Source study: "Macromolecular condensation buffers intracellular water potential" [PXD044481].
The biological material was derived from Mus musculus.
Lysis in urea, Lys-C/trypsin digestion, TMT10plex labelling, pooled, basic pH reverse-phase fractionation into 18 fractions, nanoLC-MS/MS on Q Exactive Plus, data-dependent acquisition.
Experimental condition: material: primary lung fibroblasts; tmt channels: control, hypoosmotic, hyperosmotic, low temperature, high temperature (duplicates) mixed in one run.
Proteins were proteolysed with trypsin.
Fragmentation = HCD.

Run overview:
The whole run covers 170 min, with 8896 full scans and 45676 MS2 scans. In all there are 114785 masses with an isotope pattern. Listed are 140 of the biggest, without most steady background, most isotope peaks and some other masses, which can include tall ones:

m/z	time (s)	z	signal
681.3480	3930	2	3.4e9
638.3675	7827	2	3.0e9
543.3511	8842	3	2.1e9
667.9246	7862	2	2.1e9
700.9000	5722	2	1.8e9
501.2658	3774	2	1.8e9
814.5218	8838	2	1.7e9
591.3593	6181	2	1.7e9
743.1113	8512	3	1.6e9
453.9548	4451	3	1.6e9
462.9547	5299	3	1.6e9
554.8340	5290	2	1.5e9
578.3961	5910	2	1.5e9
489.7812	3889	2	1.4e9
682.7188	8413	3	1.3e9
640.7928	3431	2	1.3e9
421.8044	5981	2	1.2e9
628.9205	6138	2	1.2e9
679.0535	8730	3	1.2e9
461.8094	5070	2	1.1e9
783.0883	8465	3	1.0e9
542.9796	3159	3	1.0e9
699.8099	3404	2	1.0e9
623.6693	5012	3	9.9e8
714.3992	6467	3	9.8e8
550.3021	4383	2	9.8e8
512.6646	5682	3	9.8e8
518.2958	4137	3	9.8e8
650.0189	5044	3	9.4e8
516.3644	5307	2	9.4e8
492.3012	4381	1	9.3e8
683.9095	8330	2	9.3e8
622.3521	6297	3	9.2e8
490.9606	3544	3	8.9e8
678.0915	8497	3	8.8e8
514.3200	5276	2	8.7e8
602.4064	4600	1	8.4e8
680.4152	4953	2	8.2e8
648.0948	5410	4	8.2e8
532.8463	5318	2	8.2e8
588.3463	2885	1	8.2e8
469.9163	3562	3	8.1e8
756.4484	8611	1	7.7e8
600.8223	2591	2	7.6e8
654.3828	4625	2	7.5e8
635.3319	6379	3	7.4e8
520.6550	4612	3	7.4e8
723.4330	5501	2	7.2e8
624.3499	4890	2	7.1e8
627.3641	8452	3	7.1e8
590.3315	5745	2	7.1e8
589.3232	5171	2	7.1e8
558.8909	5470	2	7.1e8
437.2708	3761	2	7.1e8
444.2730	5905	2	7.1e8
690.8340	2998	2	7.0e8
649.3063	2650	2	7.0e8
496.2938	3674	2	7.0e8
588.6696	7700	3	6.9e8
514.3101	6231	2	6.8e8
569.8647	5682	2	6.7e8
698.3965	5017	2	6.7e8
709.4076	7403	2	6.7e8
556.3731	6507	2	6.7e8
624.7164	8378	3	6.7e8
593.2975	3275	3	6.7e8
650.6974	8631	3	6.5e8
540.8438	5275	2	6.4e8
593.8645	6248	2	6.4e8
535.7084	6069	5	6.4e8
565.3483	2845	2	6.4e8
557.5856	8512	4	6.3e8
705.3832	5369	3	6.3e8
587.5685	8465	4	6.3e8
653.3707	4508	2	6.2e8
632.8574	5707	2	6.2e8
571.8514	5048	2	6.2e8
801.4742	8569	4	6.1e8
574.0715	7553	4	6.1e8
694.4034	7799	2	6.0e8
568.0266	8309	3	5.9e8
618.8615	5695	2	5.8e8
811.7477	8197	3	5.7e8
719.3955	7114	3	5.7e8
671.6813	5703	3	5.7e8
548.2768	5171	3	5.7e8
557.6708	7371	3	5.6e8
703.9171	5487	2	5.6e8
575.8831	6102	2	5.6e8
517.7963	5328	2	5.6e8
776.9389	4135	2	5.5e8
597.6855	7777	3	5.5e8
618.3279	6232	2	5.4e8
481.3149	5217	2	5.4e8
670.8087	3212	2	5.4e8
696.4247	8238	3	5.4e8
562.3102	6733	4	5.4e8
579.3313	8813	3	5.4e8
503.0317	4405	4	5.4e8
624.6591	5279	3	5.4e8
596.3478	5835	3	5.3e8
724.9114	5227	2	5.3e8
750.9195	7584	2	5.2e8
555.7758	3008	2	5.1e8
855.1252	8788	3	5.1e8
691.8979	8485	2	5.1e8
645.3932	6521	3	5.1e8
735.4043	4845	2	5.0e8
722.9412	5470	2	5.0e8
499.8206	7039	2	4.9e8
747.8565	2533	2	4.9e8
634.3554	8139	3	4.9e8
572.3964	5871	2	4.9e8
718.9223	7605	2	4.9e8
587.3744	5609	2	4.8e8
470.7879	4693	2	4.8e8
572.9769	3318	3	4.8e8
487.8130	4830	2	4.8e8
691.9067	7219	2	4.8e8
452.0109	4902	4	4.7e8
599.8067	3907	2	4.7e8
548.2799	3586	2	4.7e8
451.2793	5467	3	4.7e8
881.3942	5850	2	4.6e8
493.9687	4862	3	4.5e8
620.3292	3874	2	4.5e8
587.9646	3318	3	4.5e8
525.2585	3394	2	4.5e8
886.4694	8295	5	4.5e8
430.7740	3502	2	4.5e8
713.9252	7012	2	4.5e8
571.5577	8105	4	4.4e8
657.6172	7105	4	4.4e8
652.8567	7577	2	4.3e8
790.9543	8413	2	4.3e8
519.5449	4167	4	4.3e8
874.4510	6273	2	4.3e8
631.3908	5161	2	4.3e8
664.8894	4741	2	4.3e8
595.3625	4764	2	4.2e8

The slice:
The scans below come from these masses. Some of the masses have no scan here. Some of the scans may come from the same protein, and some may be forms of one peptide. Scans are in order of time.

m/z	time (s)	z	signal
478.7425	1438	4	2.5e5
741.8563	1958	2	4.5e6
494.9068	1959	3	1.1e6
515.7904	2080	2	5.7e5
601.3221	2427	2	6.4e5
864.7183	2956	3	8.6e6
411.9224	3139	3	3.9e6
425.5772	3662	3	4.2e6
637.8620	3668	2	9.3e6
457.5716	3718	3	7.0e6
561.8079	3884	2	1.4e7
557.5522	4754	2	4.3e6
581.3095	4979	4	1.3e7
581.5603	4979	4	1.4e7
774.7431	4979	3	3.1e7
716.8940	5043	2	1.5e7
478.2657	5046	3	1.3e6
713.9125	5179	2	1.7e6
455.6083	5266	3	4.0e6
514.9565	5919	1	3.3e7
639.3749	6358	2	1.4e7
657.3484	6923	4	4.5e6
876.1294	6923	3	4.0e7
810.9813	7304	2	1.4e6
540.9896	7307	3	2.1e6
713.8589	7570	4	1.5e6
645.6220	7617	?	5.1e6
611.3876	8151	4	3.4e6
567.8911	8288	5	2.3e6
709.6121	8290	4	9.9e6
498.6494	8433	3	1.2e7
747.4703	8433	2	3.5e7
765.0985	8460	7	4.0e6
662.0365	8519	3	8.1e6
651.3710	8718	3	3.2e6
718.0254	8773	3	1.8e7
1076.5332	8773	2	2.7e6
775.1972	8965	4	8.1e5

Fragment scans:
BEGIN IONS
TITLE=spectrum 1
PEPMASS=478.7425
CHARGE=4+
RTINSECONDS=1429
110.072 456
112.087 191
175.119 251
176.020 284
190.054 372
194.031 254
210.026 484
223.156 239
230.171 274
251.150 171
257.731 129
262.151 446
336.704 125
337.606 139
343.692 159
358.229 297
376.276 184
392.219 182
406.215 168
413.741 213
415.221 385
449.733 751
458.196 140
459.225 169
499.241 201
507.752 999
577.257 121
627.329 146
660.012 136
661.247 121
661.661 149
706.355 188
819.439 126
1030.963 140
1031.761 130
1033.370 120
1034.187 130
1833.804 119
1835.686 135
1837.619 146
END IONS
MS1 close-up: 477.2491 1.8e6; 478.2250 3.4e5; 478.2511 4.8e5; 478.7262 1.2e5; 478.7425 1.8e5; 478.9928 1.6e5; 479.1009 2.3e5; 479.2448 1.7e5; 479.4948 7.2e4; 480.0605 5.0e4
Annotation: [(175.119, "y1"), (262.151, "y2"), (577.257, "y5"), (459.225, "y8²⁺"), (507.752, "y9²⁺"), (358.229, "b2"), (627.329, "b5"), (392.219, "b6²⁺"), (449.733, "b7²⁺"), (499.241, "y9-NH3²⁺"), (112.087, "immonium R-NH3"), (230.171, "tag ion")]
Putative peptide: [TMT6plex]-AGPGDRDPPSRGEESR
Est. probability: 0.99

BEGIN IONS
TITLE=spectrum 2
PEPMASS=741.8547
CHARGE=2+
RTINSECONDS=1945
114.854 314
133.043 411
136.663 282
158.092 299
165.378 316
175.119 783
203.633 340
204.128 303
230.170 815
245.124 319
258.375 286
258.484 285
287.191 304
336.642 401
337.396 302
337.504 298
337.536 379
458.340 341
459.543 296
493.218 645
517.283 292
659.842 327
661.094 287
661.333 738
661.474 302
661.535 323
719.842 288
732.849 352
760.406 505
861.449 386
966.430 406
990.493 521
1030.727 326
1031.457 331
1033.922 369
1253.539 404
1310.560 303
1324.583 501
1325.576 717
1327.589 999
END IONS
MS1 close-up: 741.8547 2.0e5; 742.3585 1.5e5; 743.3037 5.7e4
Annotation: [(175.119, "y1"), (493.218, "y4"), (966.430, "y9"), (287.191, "b1"), (517.283, "b3"), (661.333, "b5"), (760.406, "b6"), (861.449, "b7"), (990.493, "b8"), (158.092, "y1-NH3"), (245.124, "y2-NH3"), (732.849, "p-H2O²⁺"), (133.043, "immonium C(cam)"), (230.170, "tag ion")]
Putative peptide: [TMT6plex]-GTEGSVTEC[Carbamidomethyl]ASR
Est. probability: 0.99

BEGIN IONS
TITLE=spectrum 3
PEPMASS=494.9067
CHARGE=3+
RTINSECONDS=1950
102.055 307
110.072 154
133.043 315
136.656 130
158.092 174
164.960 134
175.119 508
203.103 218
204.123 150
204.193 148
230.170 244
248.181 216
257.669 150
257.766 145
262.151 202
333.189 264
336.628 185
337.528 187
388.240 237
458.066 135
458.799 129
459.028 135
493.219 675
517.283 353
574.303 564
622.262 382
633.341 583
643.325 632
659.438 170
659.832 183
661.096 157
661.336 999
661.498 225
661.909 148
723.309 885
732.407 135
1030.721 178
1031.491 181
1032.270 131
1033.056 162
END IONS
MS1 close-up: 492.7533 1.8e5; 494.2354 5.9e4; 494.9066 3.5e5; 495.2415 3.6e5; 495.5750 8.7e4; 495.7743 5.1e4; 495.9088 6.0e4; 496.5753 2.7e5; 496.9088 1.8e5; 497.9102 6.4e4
The same neutral mass as scan 2, at another charge and at about the same time. Shared peaks include that scan's b3, b5, y1 and y4.
Annotation: [(175.119, "y1"), (262.151, "y2"), (333.189, "y3"), (493.219, "y4"), (622.262, "y5"), (723.309, "y6"), (388.240, "b2"), (517.283, "b3"), (574.303, "b4"), (661.336, "b5"), (158.092, "y1-NH3"), (643.325, "b5-H2O"), (633.341, "a5"), (102.055, "immonium E"), (133.043, "immonium C(cam)"), (230.170, "tag ion")]
Putative peptide: [TMT6plex]-GTEGSVTEC[Carbamidomethyl]ASR
Est. probability: 0.99

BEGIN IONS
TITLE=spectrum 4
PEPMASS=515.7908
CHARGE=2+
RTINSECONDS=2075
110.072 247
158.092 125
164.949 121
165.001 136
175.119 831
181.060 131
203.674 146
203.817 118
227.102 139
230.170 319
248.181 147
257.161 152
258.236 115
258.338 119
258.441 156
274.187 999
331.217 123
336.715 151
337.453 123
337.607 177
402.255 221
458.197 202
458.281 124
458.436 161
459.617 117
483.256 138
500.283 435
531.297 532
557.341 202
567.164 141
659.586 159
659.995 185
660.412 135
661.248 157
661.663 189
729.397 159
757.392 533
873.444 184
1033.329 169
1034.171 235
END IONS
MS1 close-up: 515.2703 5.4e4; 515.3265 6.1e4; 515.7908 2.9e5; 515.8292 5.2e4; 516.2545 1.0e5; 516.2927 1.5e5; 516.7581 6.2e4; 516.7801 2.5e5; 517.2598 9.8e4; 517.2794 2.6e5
Annotation: [(175.119, "y1"), (274.187, "y2"), (500.283, "y4"), (331.217, "b1"), (402.255, "b2"), (531.297, "b3"), (757.392, "b5"), (158.092, "y1-NH3"), (257.161, "y2-NH3"), (483.256, "y4-NH3"), (729.397, "a5"), (227.102, "int(EP)"), (230.170, "tag ion")]
Putative peptide: [TMT6plex]-TAEPEVR
Est. probability: 0.98

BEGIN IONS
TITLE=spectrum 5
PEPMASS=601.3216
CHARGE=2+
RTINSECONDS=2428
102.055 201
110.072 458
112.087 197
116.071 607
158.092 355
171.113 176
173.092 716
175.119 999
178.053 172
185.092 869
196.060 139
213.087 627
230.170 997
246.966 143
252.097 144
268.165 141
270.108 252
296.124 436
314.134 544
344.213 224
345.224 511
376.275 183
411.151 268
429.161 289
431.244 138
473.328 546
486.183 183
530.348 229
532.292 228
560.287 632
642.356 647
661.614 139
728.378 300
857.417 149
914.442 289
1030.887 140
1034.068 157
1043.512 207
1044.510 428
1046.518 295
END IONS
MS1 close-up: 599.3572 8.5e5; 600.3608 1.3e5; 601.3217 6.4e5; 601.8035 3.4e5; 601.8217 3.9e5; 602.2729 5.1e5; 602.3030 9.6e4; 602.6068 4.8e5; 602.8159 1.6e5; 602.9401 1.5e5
Annotation: [(175.119, "y1"), (345.224, "y3"), (642.356, "y6"), (344.213, "b1"), (431.244, "b2"), (560.287, "b3"), (728.378, "b5"), (857.417, "b6"), (914.442, "b7"), (158.092, "y1-NH3"), (532.292, "a3"), (296.124, "int(SEP-H2O)"), (314.134, "int(SEP)"), (102.055, "immonium E"), (112.087, "immonium R-NH3"), (230.170, "tag ion")]
Putative peptide: [TMT6plex]-NSEPAEGLR
Est. probability: 0.99

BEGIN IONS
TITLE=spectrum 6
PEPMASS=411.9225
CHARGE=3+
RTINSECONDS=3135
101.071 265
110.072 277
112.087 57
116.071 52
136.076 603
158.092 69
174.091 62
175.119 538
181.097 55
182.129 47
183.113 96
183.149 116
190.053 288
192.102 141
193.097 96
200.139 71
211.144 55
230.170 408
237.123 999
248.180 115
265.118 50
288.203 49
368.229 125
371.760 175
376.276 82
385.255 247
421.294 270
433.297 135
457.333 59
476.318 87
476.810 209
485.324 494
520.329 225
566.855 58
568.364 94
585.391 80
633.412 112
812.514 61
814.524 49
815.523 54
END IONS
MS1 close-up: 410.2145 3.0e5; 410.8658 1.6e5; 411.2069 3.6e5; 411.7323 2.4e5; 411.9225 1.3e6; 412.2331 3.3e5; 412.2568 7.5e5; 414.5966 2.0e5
Annotation: [(175.119, "y1"), (288.203, "y2"), (385.255, "y3"), (371.760, "y4²⁺"), (421.294, "y5²⁺"), (485.324, "y6²⁺"), (566.855, "y7²⁺"), (265.118, "b2"), (158.092, "y1-NH3"), (368.229, "y3-NH3"), (476.810, "y6-NH3²⁺"), (237.123, "a2"), (183.149, "int(PI-CO)"), (211.144, "int(PI)"), (457.333, "int(VK[TMT6plex])"), (585.391, "int(QVK[TMT6plex])"), (101.071, "immonium Q"), (112.087, "immonium R-NH3"), (136.076, "immonium Y"), (230.170, "tag ion")]
Putative peptide: TYQVK[TMT6plex]PIR
Est. probability: 0.99

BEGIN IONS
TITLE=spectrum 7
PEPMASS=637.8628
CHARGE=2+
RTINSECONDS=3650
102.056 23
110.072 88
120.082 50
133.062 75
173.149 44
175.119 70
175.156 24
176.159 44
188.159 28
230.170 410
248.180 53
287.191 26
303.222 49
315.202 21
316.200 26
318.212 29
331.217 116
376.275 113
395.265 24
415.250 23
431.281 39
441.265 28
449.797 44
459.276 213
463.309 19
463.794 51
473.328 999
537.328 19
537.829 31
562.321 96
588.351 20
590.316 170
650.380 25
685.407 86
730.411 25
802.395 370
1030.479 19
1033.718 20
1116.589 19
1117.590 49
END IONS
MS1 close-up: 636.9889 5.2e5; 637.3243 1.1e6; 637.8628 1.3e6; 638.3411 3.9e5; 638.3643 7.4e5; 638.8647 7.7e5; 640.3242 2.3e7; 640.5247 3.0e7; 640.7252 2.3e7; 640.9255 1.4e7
Annotation: [(376.275, "y1"), (473.328, "y2"), (588.351, "y3"), (685.407, "y4"), (331.217, "b1"), (459.276, "b2"), (590.316, "b3"), (802.395, "b5"), (441.265, "b2-H2O"), (303.222, "a1"), (431.281, "a2"), (562.321, "a3"), (230.170, "tag ion")]
Putative peptide: [TMT6plex]-TQMPDPK[TMT6plex]
Est. probability: 0.99

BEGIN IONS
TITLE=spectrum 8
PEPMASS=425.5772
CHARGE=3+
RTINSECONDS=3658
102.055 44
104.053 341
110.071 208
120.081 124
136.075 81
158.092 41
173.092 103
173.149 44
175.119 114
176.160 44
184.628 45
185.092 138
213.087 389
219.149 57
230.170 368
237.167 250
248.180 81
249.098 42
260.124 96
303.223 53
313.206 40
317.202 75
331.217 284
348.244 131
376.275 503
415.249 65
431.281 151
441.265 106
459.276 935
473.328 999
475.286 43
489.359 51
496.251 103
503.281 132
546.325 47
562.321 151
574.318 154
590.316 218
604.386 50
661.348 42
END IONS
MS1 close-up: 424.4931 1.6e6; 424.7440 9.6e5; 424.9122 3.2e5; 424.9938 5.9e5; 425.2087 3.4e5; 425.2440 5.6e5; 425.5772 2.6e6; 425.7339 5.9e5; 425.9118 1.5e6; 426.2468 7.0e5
The same neutral mass as scan 7, in a different charge state and at about the same time. The peaks in common include that scan's b1, b2, b3, y1 and y2.
Annotation: [(376.275, "y1"), (473.328, "y2"), (237.167, "y2²⁺"), (331.217, "b1"), (459.276, "b2"), (590.316, "b3"), (441.265, "b2-H2O"), (303.223, "a1"), (431.281, "a2"), (562.321, "a3"), (185.092, "int(PD-CO)"), (213.087, "int(PD)"), (104.053, "immonium M"), (230.170, "tag ion")]
Putative peptide: [TMT6plex]-TQMPDPK[TMT6plex]
Est. probability: 0.95

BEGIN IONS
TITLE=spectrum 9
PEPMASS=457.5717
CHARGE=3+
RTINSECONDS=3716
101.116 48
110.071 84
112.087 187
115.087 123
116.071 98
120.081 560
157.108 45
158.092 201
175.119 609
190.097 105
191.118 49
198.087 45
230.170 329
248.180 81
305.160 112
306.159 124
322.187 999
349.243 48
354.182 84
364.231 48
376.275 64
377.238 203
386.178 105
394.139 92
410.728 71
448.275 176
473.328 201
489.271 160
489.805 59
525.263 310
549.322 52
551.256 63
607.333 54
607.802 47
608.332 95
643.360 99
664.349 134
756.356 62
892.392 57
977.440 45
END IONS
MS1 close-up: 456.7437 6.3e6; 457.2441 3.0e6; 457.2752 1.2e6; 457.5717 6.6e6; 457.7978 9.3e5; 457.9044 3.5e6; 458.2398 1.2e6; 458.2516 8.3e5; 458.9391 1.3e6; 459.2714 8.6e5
Annotation: [(175.119, "y1"), (322.187, "y2"), (551.256, "y4"), (354.182, "y5²⁺"), (377.238, "b1"), (448.275, "b2"), (549.322, "b3"), (664.349, "b4"), (410.728, "b5²⁺"), (525.263, "b7²⁺"), (157.108, "y1-H2O"), (158.092, "y1-NH3"), (305.160, "y2-NH3"), (977.440, "y8-NH3"), (349.243, "a1"), (386.178, "int(DRN)"), (112.087, "immonium R-NH3"), (120.081, "immonium F"), (230.170, "tag ion")]
Putative peptide: [TMT6plex]-FATDRNDFR
Est. probability: 0.99

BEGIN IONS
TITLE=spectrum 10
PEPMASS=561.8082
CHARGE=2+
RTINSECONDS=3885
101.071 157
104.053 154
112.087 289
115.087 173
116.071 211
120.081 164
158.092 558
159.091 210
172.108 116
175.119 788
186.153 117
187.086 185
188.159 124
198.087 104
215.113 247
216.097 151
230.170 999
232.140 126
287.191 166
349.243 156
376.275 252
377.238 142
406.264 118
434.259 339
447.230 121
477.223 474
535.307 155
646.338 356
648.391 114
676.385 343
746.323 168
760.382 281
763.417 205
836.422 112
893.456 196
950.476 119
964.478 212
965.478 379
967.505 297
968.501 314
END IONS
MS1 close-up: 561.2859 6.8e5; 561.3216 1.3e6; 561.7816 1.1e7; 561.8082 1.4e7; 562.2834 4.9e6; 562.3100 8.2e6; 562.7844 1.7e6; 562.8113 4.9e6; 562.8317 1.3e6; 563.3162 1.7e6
Annotation: [(175.119, "y1"), (232.140, "y2"), (447.230, "y4"), (836.422, "y7"), (287.191, "b1"), (434.259, "b2"), (676.385, "b4"), (763.417, "b5"), (158.092, "y1-NH3"), (215.113, "y2-NH3"), (406.264, "a2"), (535.307, "a3"), (648.391, "a4"), (101.071, "immonium Q"), (112.087, "immonium R-NH3"), (120.081, "immonium F"), (230.170, "tag ion")]
Putative peptide: [TMT6plex]-GFEISQGR
Est. probability: 0.99
Likely interfering peptide: [TMT6plex]-FGPDNMGR (2+, m/z 561.78): y4 477.223, b4 646.338, y7 746.323, b5 760.382

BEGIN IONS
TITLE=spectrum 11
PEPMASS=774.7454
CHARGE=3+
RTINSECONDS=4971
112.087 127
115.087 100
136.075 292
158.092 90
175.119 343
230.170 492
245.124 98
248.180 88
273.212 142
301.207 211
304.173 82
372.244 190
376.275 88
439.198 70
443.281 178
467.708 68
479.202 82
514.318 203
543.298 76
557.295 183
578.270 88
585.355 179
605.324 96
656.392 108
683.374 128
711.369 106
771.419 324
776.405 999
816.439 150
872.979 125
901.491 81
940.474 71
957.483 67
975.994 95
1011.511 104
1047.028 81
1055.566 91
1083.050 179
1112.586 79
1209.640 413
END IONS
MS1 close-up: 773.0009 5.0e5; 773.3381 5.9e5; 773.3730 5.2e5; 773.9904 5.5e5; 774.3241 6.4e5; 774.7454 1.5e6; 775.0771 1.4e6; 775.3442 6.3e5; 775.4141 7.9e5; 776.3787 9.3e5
Annotation: [(175.119, "y1"), (479.202, "y4"), (578.270, "y5"), (901.491, "y8"), (1055.566, "y10"), (1112.586, "y11"), (1209.640, "y12"), (605.324, "y12²⁺"), (683.374, "y13²⁺"), (776.405, "y15²⁺"), (940.474, "y19²⁺"), (975.994, "y20²⁺"), (1011.511, "y21²⁺"), (301.207, "b1"), (372.244, "b2"), (443.281, "b3"), (514.318, "b4"), (585.355, "b5"), (656.392, "b6"), (771.419, "b7"), (957.483, "b9"), (557.295, "b10²⁺"), (711.369, "b14²⁺"), (816.439, "b16²⁺"), (872.979, "b17²⁺"), (158.092, "y1-NH3"), (245.124, "y2-NH3"), (273.212, "a1"), (112.087, "immonium R-NH3"), (230.170, "tag ion")]
Putative peptide: [TMT6plex]-AAAAAADGERPGPGPLLVGC[Carbamidomethyl]SR
Est. probability: 0.99

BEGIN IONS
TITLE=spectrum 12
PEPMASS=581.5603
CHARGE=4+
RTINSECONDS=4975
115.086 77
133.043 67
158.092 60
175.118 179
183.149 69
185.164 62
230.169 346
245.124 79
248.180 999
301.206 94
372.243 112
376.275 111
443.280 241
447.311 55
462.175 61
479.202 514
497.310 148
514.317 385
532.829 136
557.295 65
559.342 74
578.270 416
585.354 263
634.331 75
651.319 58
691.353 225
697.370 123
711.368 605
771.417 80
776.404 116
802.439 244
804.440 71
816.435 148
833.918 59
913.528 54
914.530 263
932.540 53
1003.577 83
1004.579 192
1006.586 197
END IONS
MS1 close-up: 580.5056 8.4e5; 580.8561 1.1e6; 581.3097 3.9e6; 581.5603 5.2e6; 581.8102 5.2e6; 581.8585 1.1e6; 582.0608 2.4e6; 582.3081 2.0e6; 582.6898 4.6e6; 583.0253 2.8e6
Annotation: [(175.118, "y1"), (479.202, "y4"), (578.270, "y5"), (691.353, "y6"), (804.440, "y7"), (776.404, "y15²⁺"), (833.918, "y16²⁺"), (301.206, "b1"), (372.243, "b2"), (443.280, "b3"), (514.317, "b4"), (585.354, "b5"), (771.417, "b7"), (557.295, "b10²⁺"), (634.331, "b12²⁺"), (711.368, "b14²⁺"), (816.435, "b16²⁺"), (158.092, "y1-NH3"), (245.124, "y2-NH3"), (462.175, "y4-NH3"), (133.043, "immonium C(cam)"), (230.169, "tag ion")]
Putative peptide: [TMT6plex]-AAAAAADGERPGPGPLLVGC[Carbamidomethyl]SR isolated at M+1
Est. probability: 0.99

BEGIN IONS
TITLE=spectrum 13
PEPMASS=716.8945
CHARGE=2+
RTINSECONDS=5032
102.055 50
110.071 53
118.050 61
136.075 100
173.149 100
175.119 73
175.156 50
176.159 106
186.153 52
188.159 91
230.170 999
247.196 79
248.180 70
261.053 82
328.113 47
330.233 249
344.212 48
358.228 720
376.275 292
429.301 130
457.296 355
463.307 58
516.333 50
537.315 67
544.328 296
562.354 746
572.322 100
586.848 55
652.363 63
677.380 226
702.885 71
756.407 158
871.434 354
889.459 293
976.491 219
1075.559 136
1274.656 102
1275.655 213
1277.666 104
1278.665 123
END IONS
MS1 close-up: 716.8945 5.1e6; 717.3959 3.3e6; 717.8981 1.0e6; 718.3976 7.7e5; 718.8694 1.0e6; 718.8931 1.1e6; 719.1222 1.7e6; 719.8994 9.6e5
Annotation: [(376.275, "y1"), (562.354, "y2"), (677.380, "y3"), (889.459, "y5"), (976.491, "y6"), (1075.559, "y7"), (358.228, "b1"), (457.296, "b2"), (544.328, "b3"), (756.407, "b5"), (871.434, "b6"), (330.233, "a1"), (429.301, "a2"), (516.333, "a3"), (328.113, "int(PDD)"), (230.170, "tag ion")]
Putative peptide: [TMT6plex]-QVSPDDWK[TMT6plex]
Est. probability: 0.99

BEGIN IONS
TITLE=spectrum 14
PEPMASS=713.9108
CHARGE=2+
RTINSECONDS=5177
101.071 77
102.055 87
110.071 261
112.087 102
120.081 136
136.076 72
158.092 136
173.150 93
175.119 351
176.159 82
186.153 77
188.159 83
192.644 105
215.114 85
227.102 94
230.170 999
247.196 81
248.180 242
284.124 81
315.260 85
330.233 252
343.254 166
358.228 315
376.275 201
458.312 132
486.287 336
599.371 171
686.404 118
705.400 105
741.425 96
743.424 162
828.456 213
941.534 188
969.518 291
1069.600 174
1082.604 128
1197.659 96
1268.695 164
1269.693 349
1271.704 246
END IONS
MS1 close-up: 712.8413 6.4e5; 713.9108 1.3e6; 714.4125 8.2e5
Annotation: [(175.119, "y1"), (458.312, "y4"), (741.425, "y7"), (828.456, "y8"), (941.534, "y9"), (1069.600, "y10"), (358.228, "b1"), (486.287, "b2"), (599.371, "b3"), (686.404, "b4"), (743.424, "b5"), (969.518, "b7"), (1082.604, "b8"), (158.092, "y1-NH3"), (215.114, "y2-NH3"), (330.233, "a1"), (705.400, "p-NH3²⁺"), (227.102, "int(PE)"), (284.124, "int(GPE)"), (101.071, "immonium Q"), (102.055, "immonium E"), (112.087, "immonium R-NH3"), (230.170, "tag ion")]
Putative peptide: [TMT6plex]-QQISGPELLGR
Est. probability: 0.99

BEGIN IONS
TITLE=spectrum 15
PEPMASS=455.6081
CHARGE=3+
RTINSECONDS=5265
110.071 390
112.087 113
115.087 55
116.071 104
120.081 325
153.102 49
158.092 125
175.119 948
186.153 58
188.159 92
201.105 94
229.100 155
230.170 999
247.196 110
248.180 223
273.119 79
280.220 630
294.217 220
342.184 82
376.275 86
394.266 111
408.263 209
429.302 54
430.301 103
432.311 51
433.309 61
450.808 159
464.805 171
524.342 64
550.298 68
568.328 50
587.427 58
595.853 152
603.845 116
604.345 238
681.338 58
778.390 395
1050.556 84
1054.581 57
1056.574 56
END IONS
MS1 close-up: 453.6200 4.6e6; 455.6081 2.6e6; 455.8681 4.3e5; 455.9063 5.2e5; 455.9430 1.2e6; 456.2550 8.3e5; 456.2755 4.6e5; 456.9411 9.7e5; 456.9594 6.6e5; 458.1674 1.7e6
Annotation: [(175.119, "y1"), (550.298, "y4"), (681.338, "y5"), (778.390, "y6"), (587.427, "b1"), (294.217, "b1²⁺"), (408.263, "b3²⁺"), (464.805, "b4²⁺"), (595.853, "b6²⁺"), (158.092, "y1-NH3"), (273.119, "y2-NH3"), (342.184, "int(PML)"), (112.087, "immonium R-NH3"), (120.081, "immonium F"), (230.170, "tag ion")]
Putative peptide: [TMT6plex]-K[TMT6plex]PMLFDR
Est. probability: 0.99

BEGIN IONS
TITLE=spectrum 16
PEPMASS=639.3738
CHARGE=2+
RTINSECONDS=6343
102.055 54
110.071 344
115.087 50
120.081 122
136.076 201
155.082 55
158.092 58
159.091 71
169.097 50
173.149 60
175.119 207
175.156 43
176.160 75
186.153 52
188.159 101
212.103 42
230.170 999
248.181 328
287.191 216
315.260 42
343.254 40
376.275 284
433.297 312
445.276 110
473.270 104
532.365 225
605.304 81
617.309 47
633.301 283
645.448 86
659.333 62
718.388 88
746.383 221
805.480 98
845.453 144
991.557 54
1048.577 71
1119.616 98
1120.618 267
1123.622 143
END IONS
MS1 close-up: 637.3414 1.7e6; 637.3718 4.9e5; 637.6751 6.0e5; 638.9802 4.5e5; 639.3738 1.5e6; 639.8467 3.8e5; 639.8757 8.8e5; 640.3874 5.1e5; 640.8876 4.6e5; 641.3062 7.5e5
Annotation: [(376.275, "y1"), (433.297, "y2"), (532.365, "y3"), (645.448, "y4"), (805.480, "y5"), (991.557, "y6"), (287.191, "b1"), (473.270, "b2"), (633.301, "b3"), (746.383, "b4"), (845.453, "b5"), (445.276, "a2"), (605.304, "a3"), (718.388, "a4"), (159.091, "immonium W"), (230.170, "tag ion")]
Putative peptide: [TMT6plex]-GWC[Carbamidomethyl]IVGK[TMT6plex]
Est. probability: 0.99

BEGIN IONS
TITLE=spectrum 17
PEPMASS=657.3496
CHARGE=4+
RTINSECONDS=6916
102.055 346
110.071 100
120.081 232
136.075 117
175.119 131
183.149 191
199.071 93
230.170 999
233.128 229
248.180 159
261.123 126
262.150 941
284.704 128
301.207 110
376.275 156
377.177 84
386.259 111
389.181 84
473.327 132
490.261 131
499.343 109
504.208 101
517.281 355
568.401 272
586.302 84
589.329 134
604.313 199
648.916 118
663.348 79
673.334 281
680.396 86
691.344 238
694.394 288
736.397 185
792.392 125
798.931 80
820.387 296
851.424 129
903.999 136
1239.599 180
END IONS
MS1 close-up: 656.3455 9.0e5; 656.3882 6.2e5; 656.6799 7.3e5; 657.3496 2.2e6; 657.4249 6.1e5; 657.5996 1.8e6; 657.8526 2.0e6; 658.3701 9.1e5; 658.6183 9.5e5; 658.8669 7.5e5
Annotation: [(175.119, "y1"), (262.150, "y2"), (377.177, "y3"), (490.261, "y4"), (589.329, "y5"), (736.397, "y6"), (851.424, "y7"), (1239.599, "y10"), (798.931, "y11²⁺"), (903.999, "y13²⁺"), (301.207, "b1"), (517.281, "b3"), (604.313, "b4"), (691.344, "b5"), (820.387, "b6"), (694.394, "b9²⁺"), (586.302, "b4-H2O"), (673.334, "b5-H2O"), (663.348, "a5"), (792.392, "a6"), (233.128, "int(PY-CO)"), (261.123, "int(PY)"), (389.181, "int(PYQ)"), (504.208, "int(PYQD)"), (568.401, "int(PLK[TMT6plex])"), (102.055, "immonium E"), (120.081, "immonium F"), (136.075, "immonium Y"), (230.170, "tag ion")]
Putative peptide: [TMT6plex]-ATDSSEPLK[TMT6plex]PYQDFVIDSR
Est. probability: 0.99

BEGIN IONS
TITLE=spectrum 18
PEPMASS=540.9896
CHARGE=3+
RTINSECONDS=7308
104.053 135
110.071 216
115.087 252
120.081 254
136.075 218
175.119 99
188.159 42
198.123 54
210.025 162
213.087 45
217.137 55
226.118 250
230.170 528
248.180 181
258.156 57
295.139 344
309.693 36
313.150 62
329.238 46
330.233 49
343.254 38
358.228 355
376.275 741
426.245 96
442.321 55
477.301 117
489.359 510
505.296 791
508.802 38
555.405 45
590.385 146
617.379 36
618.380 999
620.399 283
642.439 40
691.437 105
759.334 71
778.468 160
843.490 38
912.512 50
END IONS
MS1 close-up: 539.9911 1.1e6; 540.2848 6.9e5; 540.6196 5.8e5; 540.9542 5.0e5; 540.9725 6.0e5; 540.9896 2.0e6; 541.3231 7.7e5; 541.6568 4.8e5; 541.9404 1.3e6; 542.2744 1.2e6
Annotation: [(376.275, "y1"), (489.359, "y2"), (620.399, "y3"), (691.437, "y4"), (778.468, "y5"), (358.228, "b1"), (505.296, "b2"), (618.380, "b3"), (843.490, "b5"), (912.512, "b6-H2O"), (330.233, "a1"), (477.301, "a2"), (590.385, "a3"), (198.123, "int(PQ-CO)"), (226.118, "int(PQ)"), (295.139, "int(PQS-H2O)"), (313.150, "int(PQS)"), (104.053, "immonium M"), (120.081, "immonium F"), (230.170, "tag ion")]
Putative peptide: [TMT6plex]-QFLPQSAMLK[TMT6plex]
Est. probability: 0.99

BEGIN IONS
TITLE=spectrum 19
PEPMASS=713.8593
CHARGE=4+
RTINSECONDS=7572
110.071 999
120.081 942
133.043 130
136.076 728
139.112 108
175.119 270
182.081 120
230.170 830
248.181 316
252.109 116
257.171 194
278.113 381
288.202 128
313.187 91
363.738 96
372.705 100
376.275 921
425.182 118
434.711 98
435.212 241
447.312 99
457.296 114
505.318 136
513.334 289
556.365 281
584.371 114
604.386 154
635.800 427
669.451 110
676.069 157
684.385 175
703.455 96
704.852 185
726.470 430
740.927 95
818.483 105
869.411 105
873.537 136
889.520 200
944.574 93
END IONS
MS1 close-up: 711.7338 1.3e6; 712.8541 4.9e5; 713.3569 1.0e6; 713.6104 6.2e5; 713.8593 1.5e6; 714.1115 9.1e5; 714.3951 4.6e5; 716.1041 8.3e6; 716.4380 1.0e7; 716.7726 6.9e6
Annotation: [(376.275, "y1"), (513.334, "y2"), (257.171, "y2²⁺"), (584.371, "y3"), (372.705, "y4²⁺"), (457.296, "b3"), (556.365, "b4"), (669.451, "b5"), (726.470, "b6"), (873.537, "b7"), (944.574, "b8"), (684.385, "b12²⁺"), (740.927, "b13²⁺"), (252.109, "int(HN)"), (110.071, "immonium H"), (120.081, "immonium F"), (133.043, "immonium C(cam)"), (136.076, "immonium Y"), (230.170, "tag ion")]
Putative peptide: [TMT6plex]-VAGVLGFAATHNLYSM[Oxidation]DDC[Carbamidomethyl]AHK[TMT6plex] isolated at M+1
Est. probability: 0.98

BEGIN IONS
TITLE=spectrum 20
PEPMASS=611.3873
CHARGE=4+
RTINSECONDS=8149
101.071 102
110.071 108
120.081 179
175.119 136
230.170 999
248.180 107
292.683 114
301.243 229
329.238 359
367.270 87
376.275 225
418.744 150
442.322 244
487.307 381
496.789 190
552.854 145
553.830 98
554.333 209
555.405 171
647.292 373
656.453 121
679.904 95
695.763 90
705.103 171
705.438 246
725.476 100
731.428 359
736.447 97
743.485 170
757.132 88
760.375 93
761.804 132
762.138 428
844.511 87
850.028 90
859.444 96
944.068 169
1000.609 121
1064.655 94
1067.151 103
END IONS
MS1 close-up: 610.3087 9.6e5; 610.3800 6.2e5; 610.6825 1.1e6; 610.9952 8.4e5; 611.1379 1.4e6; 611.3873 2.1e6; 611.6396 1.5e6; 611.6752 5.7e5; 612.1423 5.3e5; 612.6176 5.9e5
Annotation: [(376.275, "y1"), (367.270, "y2²⁺"), (552.854, "y5²⁺"), (850.028, "y10²⁺"), (944.068, "y12²⁺"), (1000.609, "y13²⁺"), (705.103, "y14³⁺"), (329.238, "b1"), (442.322, "b2"), (555.405, "b3"), (656.453, "b4"), (743.485, "b5"), (679.904, "y7-NH3²⁺"), (736.447, "y8-NH3²⁺"), (725.476, "b5-H2O"), (301.243, "a1"), (230.170, "tag ion"), (705.438, "y14³⁺ M+1")]
Putative peptide: [TMT6plex]-VILTSPLIRDELEK[TMT6plex]K[TMT6plex] isolated at M+1
Est. probability: 0.90

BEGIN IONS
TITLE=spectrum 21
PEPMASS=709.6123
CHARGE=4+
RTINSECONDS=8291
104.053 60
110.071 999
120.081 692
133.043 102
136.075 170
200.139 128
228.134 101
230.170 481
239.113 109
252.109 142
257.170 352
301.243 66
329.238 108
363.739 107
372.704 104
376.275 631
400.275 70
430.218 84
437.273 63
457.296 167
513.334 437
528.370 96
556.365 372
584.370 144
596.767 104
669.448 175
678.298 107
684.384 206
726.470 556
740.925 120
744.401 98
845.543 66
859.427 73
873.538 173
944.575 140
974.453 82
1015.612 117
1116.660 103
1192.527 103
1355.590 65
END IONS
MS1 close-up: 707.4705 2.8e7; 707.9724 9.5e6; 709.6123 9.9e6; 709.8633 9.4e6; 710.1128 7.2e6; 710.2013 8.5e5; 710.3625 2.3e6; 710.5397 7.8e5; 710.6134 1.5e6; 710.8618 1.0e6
Annotation: [(376.275, "y1"), (513.334, "y2"), (257.170, "y2²⁺"), (584.370, "y3"), (744.401, "y4"), (372.704, "y4²⁺"), (859.427, "y5"), (430.218, "y5²⁺"), (974.453, "y6"), (1192.527, "y8"), (596.767, "y8²⁺"), (1355.590, "y9"), (678.298, "y9²⁺"), (329.238, "b1"), (400.275, "b2"), (457.296, "b3"), (556.365, "b4"), (669.448, "b5"), (726.470, "b6"), (873.538, "b7"), (944.575, "b8"), (1015.612, "b9"), (1116.660, "b10"), (684.384, "b12²⁺"), (740.925, "b13²⁺"), (301.243, "a1"), (528.370, "a4"), (845.543, "a7"), (200.139, "int(NL-CO)"), (228.134, "int(NL)"), (239.113, "int(TH)"), (252.109, "int(HN)"), (104.053, "immonium M"), (110.071, "immonium H"), (120.081, "immonium F"), (133.043, "immonium C(cam)"), (136.075, "immonium Y"), (230.170, "tag ion")]
Putative peptide: [TMT6plex]-VAGVLGFAATHNLYSMDDC[Carbamidomethyl]AHK[TMT6plex]
Est. probability: 0.99

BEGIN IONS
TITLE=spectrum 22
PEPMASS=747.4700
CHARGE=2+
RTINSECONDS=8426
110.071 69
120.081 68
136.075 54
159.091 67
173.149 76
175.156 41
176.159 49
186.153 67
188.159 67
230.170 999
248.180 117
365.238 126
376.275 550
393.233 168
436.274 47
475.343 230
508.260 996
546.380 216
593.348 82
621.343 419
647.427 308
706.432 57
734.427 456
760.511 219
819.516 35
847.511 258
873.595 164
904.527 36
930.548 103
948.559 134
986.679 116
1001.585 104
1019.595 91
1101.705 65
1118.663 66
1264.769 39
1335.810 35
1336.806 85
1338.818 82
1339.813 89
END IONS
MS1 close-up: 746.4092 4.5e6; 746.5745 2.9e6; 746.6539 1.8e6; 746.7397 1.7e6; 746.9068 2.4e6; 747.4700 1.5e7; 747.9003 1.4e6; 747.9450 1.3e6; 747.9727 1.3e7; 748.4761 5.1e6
Annotation: [(376.275, "y1"), (475.343, "y2"), (546.380, "y3"), (647.427, "y4"), (760.511, "y5"), (873.595, "y6"), (986.679, "y7"), (1101.705, "y8"), (393.233, "b1"), (508.260, "b2"), (621.343, "b3"), (734.427, "b4"), (847.511, "b5"), (948.559, "b6"), (1019.595, "b7"), (1118.663, "b8"), (930.548, "b6-H2O"), (1001.585, "b7-H2O"), (365.238, "a1"), (593.348, "a3"), (706.432, "a4"), (819.516, "a5"), (136.075, "immonium Y"), (230.170, "tag ion")]
Putative peptide: [TMT6plex]-YDILLTAVK[TMT6plex]
Est. probability: 0.99

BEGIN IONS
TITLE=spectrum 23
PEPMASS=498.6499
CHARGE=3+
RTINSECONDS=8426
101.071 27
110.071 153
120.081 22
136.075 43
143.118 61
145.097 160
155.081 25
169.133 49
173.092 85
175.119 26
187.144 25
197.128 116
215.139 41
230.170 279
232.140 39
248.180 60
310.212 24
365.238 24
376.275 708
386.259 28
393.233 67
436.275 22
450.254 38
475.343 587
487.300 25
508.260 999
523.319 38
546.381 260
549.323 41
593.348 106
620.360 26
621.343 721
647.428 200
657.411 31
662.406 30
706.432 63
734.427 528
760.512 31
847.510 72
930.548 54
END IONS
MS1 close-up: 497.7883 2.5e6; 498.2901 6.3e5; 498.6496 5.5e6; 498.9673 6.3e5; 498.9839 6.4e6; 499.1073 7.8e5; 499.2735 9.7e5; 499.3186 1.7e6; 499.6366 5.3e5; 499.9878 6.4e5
Same neutral mass as scan 22, in a different charge state and at about the same time. Shared peaks include scan 22's b3, b4, b5, y1, y2, y3, y4 and y5.
Annotation: [(376.275, "y1"), (475.343, "y2"), (546.381, "y3"), (647.428, "y4"), (760.512, "y5"), (393.233, "b1"), (508.260, "b2"), (621.343, "b3"), (734.427, "b4"), (847.510, "b5"), (930.548, "b6-H2O"), (365.238, "a1"), (593.348, "a3"), (706.432, "a4"), (145.097, "int(TA-CO)"), (155.081, "int(TA-H2O)"), (173.092, "int(TA)"), (187.144, "int(LT-CO)"), (197.128, "int(LT-H2O)"), (215.139, "int(LT)"), (136.075, "immonium Y"), (230.170, "tag ion")]
Putative peptide: [TMT6plex]-YDILLTAVK[TMT6plex]
Est. probability: 0.99

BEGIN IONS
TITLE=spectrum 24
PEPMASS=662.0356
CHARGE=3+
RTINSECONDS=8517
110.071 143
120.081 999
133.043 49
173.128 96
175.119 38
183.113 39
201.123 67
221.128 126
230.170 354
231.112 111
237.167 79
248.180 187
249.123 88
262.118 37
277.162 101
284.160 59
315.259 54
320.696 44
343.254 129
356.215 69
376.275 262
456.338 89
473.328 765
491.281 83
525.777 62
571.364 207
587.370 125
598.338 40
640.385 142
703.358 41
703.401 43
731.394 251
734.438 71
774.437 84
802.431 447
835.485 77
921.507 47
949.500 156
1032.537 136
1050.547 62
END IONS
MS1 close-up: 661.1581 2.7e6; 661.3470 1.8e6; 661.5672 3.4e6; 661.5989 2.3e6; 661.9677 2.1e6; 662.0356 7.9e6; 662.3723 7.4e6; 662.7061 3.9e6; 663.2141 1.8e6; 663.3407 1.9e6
Annotation: [(376.275, "y1"), (473.328, "y2"), (237.167, "y2²⁺"), (587.370, "y3"), (734.438, "y4"), (835.485, "y5"), (343.254, "b1"), (456.338, "b2"), (571.364, "b3"), (731.394, "b4"), (802.431, "b5"), (949.500, "b6"), (1050.547, "b7"), (1032.537, "b7-H2O"), (315.259, "a1"), (703.401, "a4"), (774.437, "a5"), (921.507, "a6"), (173.128, "int(TV-CO)"), (183.113, "int(TV-H2O)"), (201.123, "int(TV)"), (221.128, "int(FT-CO)"), (231.112, "int(FT-H2O)"), (249.123, "int(FT)"), (262.118, "int(FN)"), (120.081, "immonium F"), (133.043, "immonium C(cam)"), (230.170, "tag ion")]
Putative peptide: [TMT6plex]-IIDC[Carbamidomethyl]AFTVTFNPK[TMT6plex]
Est. probability: 0.99

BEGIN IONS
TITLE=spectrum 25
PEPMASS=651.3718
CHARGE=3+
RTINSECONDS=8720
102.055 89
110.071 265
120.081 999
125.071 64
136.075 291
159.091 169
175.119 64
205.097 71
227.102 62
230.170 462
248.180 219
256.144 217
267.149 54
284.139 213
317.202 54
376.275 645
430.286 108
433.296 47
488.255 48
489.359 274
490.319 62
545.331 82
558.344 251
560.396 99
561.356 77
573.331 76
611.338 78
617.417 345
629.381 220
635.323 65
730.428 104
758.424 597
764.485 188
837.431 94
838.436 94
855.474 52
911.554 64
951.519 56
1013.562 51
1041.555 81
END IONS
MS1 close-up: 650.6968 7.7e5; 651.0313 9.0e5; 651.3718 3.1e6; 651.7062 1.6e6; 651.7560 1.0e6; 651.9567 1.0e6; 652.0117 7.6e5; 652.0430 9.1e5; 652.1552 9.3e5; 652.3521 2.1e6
Annotation: [(376.275, "y1"), (489.359, "y2"), (560.396, "y3"), (617.417, "y4"), (764.485, "y5"), (911.554, "y6"), (317.202, "b1"), (430.286, "b2"), (558.344, "b3"), (629.381, "b4"), (758.424, "b5"), (855.474, "b6"), (1041.555, "b7"), (730.428, "a5"), (1013.562, "a7"), (205.097, "int(FG)"), (227.102, "int(EP)"), (256.144, "int(PW-CO)"), (284.139, "int(PW)"), (102.055, "immonium E"), (120.081, "immonium F"), (159.091, "immonium W"), (230.170, "tag ion")]
Putative peptide: [TMT6plex]-SLQAEPWFFGAIK[TMT6plex]
Est. probability: 0.99

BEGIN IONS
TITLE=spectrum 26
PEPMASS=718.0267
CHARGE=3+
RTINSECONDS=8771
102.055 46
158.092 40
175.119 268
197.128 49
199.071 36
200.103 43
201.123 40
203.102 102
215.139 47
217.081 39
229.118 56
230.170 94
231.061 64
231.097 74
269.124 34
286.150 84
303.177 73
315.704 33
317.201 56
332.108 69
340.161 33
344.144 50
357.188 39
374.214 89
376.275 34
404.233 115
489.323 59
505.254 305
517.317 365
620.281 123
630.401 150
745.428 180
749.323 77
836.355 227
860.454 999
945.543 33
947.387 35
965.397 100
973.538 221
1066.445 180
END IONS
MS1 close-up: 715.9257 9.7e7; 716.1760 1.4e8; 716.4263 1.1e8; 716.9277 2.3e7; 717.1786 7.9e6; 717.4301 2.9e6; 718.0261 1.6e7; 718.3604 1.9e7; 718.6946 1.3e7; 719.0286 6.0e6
Annotation: [(175.119, "y1"), (303.177, "y2"), (374.214, "y3"), (505.254, "y4"), (620.281, "y5"), (749.323, "y6"), (836.355, "y7"), (965.397, "y8"), (1066.445, "y9"), (317.201, "b1"), (404.233, "b2"), (517.317, "b3"), (630.401, "b4"), (745.428, "b5"), (860.454, "b6"), (973.538, "b7"), (158.092, "y1-NH3"), (286.150, "y2-NH3"), (357.188, "y3-NH3"), (947.387, "y8-H2O"), (489.323, "a3"), (945.543, "a7"), (197.128, "int(LT-H2O)"), (199.071, "int(ES-H2O)"), (200.103, "int(AQ)"), (201.123, "int(SL)"), (203.102, "int(TE-CO)"), (215.139, "int(LT)"), (217.081, "int(ES)"), (229.118, "int(LD)"), (231.061, "int(DD)"), (231.097, "int(TE)"), (332.108, "int(SED)"), (344.144, "int(LDD)"), (102.055, "immonium E"), (230.170, "tag ion")]
Putative peptide: [TMT6plex]-SSLLDDLLTESEDMAQR
Est. probability: 0.99

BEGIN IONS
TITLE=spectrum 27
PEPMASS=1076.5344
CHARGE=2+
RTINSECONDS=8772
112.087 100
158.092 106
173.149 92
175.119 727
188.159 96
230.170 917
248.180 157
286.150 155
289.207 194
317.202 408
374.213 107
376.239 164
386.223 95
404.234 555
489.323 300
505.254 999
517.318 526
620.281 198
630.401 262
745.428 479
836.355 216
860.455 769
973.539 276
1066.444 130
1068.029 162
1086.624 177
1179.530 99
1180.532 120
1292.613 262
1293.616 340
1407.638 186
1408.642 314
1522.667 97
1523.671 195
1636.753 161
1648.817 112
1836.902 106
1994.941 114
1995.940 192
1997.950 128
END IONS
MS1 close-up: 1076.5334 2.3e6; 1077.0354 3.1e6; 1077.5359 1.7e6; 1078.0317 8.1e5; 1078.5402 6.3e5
Same neutral mass as scan 26, at another charge and at about the same time. The peaks in common include scan 26's b6, b7, y1, y3, y4, y5, y7 and y9.
Annotation: [(175.119, "y1"), (374.213, "y3"), (505.254, "y4"), (620.281, "y5"), (836.355, "y7"), (1066.444, "y9"), (1179.530, "y10"), (1292.613, "y11"), (1407.638, "y12"), (1522.667, "y13"), (317.202, "b1"), (404.234, "b2"), (517.318, "b3"), (630.401, "b4"), (745.428, "b5"), (860.455, "b6"), (973.539, "b7"), (1086.624, "b8"), (158.092, "y1-NH3"), (286.150, "y2-NH3"), (386.223, "b2-H2O"), (289.207, "a1"), (376.239, "a2"), (489.323, "a3"), (1068.029, "p-NH3²⁺"), (112.087, "immonium R-NH3"), (230.170, "tag ion"), (1180.532, "y10 M+1"), (1293.616, "y11 M+1"), (1408.642, "y12 M+1")]
Putative peptide: [TMT6plex]-SSLLDDLLTESEDMAQR
Est. probability: 0.99

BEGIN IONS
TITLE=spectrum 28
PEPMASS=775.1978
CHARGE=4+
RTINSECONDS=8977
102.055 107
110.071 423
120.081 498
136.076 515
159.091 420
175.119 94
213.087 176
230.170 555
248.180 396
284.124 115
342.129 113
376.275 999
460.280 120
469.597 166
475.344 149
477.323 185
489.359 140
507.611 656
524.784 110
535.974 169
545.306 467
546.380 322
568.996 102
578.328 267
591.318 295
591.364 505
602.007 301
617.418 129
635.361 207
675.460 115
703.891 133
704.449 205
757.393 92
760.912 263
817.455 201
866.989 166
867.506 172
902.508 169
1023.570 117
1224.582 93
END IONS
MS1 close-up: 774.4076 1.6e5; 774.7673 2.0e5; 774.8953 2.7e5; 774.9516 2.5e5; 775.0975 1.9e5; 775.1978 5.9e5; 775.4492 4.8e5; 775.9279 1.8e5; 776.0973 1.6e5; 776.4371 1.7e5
Annotation: [(376.275, "y1"), (477.323, "y2"), (591.364, "y3"), (704.449, "y4"), (867.506, "y5"), (635.361, "b9²⁺"), (703.891, "b10²⁺"), (469.597, "b10³⁺"), (760.912, "b11²⁺"), (507.611, "b11³⁺"), (817.455, "b12²⁺"), (545.306, "b12³⁺"), (866.989, "b13²⁺"), (578.328, "b13³⁺"), (902.508, "b14²⁺"), (602.007, "b14³⁺"), (1023.570, "b16²⁺"), (102.055, "immonium E"), (110.071, "immonium H"), (136.076, "immonium Y"), (230.170, "tag ion")]
Putative peptide: [TMT6plex]-RLPVTNEMVHNLVAIELAYINTK[TMT6plex] isolated at M+1
Est. probability: 0.99

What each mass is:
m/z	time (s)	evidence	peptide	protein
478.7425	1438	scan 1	[TMT6plex]-AGPGDRDPPSRGEESR	Fxr2
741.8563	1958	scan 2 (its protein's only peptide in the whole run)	[TMT6plex]-GTEGSVTEC[Carbamidomethyl]ASR	Loxl3 (rests on one peptide)
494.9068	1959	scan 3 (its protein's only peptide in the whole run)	[TMT6plex]-GTEGSVTEC[Carbamidomethyl]ASR	Loxl3 (rests on one peptide)
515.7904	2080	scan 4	[TMT6plex]-TAEPEVR	Myo7a
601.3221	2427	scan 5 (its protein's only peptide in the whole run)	[TMT6plex]-NSEPAEGLR	Daxx (rests on one peptide)
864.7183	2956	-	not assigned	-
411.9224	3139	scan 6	TYQVK[TMT6plex]PIR	Metap2
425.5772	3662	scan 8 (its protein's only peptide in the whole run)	[TMT6plex]-TQMPDPK[TMT6plex]	Znf706 (rests on one peptide)
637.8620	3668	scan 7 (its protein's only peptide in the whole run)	[TMT6plex]-TQMPDPK[TMT6plex]	Znf706 (rests on one peptide)
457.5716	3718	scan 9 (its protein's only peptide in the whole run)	[TMT6plex]-FATDRNDFR	Tomm6 (rests on one peptide)
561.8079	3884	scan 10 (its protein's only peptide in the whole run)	[TMT6plex]-GFEISQGR	Acad11 (rests on one peptide)
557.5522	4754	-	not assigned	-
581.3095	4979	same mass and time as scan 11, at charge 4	[TMT6plex]-AAAAAADGERPGPGPLLVGC[Carbamidomethyl]SR	Fxr2
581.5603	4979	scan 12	[TMT6plex]-AAAAAADGERPGPGPLLVGC[Carbamidomethyl]SR isolated at M+1	Fxr2
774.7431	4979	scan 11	[TMT6plex]-AAAAAADGERPGPGPLLVGC[Carbamidomethyl]SR	Fxr2
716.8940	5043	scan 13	[TMT6plex]-QVSPDDWK[TMT6plex]	Myo7a
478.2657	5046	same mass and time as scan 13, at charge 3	[TMT6plex]-QVSPDDWK[TMT6plex]	Myo7a
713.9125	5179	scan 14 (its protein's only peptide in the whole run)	[TMT6plex]-QQISGPELLGR	Rlim (rests on one peptide)
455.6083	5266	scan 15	[TMT6plex]-K[TMT6plex]PMLFDR	Myo7a
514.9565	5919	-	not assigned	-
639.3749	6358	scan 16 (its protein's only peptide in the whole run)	[TMT6plex]-GWC[Carbamidomethyl]IVGK[TMT6plex]	Rnf121 (rests on one peptide)
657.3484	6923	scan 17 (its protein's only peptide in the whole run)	[TMT6plex]-ATDSSEPLK[TMT6plex]PYQDFVIDSR	Trnt1 (rests on one peptide)
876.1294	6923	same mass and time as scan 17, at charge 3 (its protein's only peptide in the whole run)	[TMT6plex]-ATDSSEPLK[TMT6plex]PYQDFVIDSR	Trnt1 (rests on one peptide)
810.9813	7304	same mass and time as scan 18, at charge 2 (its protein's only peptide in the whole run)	[TMT6plex]-QFLPQSAMLK[TMT6plex]	Lipa (rests on one peptide)
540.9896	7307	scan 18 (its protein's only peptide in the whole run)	[TMT6plex]-QFLPQSAMLK[TMT6plex]	Lipa (rests on one peptide)
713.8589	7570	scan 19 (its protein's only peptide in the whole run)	[TMT6plex]-VAGVLGFAATHNLYSM[Oxidation]DDC[Carbamidomethyl]AHK[TMT6plex] isolated at M+1	Scyl1 (rests on one peptide)
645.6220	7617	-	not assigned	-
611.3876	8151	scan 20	[TMT6plex]-VILTSPLIRDELEK[TMT6plex]K[TMT6plex] isolated at M+1	-
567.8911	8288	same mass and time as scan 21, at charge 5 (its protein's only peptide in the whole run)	[TMT6plex]-VAGVLGFAATHNLYSMDDC[Carbamidomethyl]AHK[TMT6plex]	Scyl1 (rests on one peptide)
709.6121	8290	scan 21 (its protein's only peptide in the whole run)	[TMT6plex]-VAGVLGFAATHNLYSMDDC[Carbamidomethyl]AHK[TMT6plex]	Scyl1 (rests on one peptide)
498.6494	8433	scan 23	[TMT6plex]-YDILLTAVK[TMT6plex]	Metap2
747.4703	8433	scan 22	[TMT6plex]-YDILLTAVK[TMT6plex]	Metap2
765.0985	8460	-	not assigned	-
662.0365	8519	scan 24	[TMT6plex]-IIDC[Carbamidomethyl]AFTVTFNPK[TMT6plex]	Metap2
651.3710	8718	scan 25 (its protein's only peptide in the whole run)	[TMT6plex]-SLQAEPWFFGAIK[TMT6plex]	Frk (rests on one peptide)
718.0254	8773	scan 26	[TMT6plex]-SSLLDDLLTESEDMAQR	Dnm1l
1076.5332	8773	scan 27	[TMT6plex]-SSLLDDLLTESEDMAQR	Dnm1l
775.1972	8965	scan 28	[TMT6plex]-RLPVTNEMVHNLVAIELAYINTK[TMT6plex] isolated at M+1	Dnm1l

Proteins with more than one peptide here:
- Scans 1, 11 and 12: 2 peptides of FMR1 autosomal homolog 2 (Fxr2, A0A991EKZ2). These scans cover residues 6-27 and 543-558 of its 749 residues.
- Scans 4, 13 and 15: 3 peptides of Unconventional myosin-VIIa (Myo7a, P97479). These scans cover residues 643-649, 1702-1708 and 2071-2078 of its 2215 residues.
- Scans 6, 22, 23 and 24: 3 peptides of Methionine aminopeptidase 2 (Metap2, O08663). These scans cover residues 260-281 and 319-326 of its 478 residues.
- Scans 26, 27 and 28: 2 peptides of Dynamin-1-like protein (Dnm1l, Q8K1M6). These scans cover residues 475-497 and 693-709 of its 736 residues.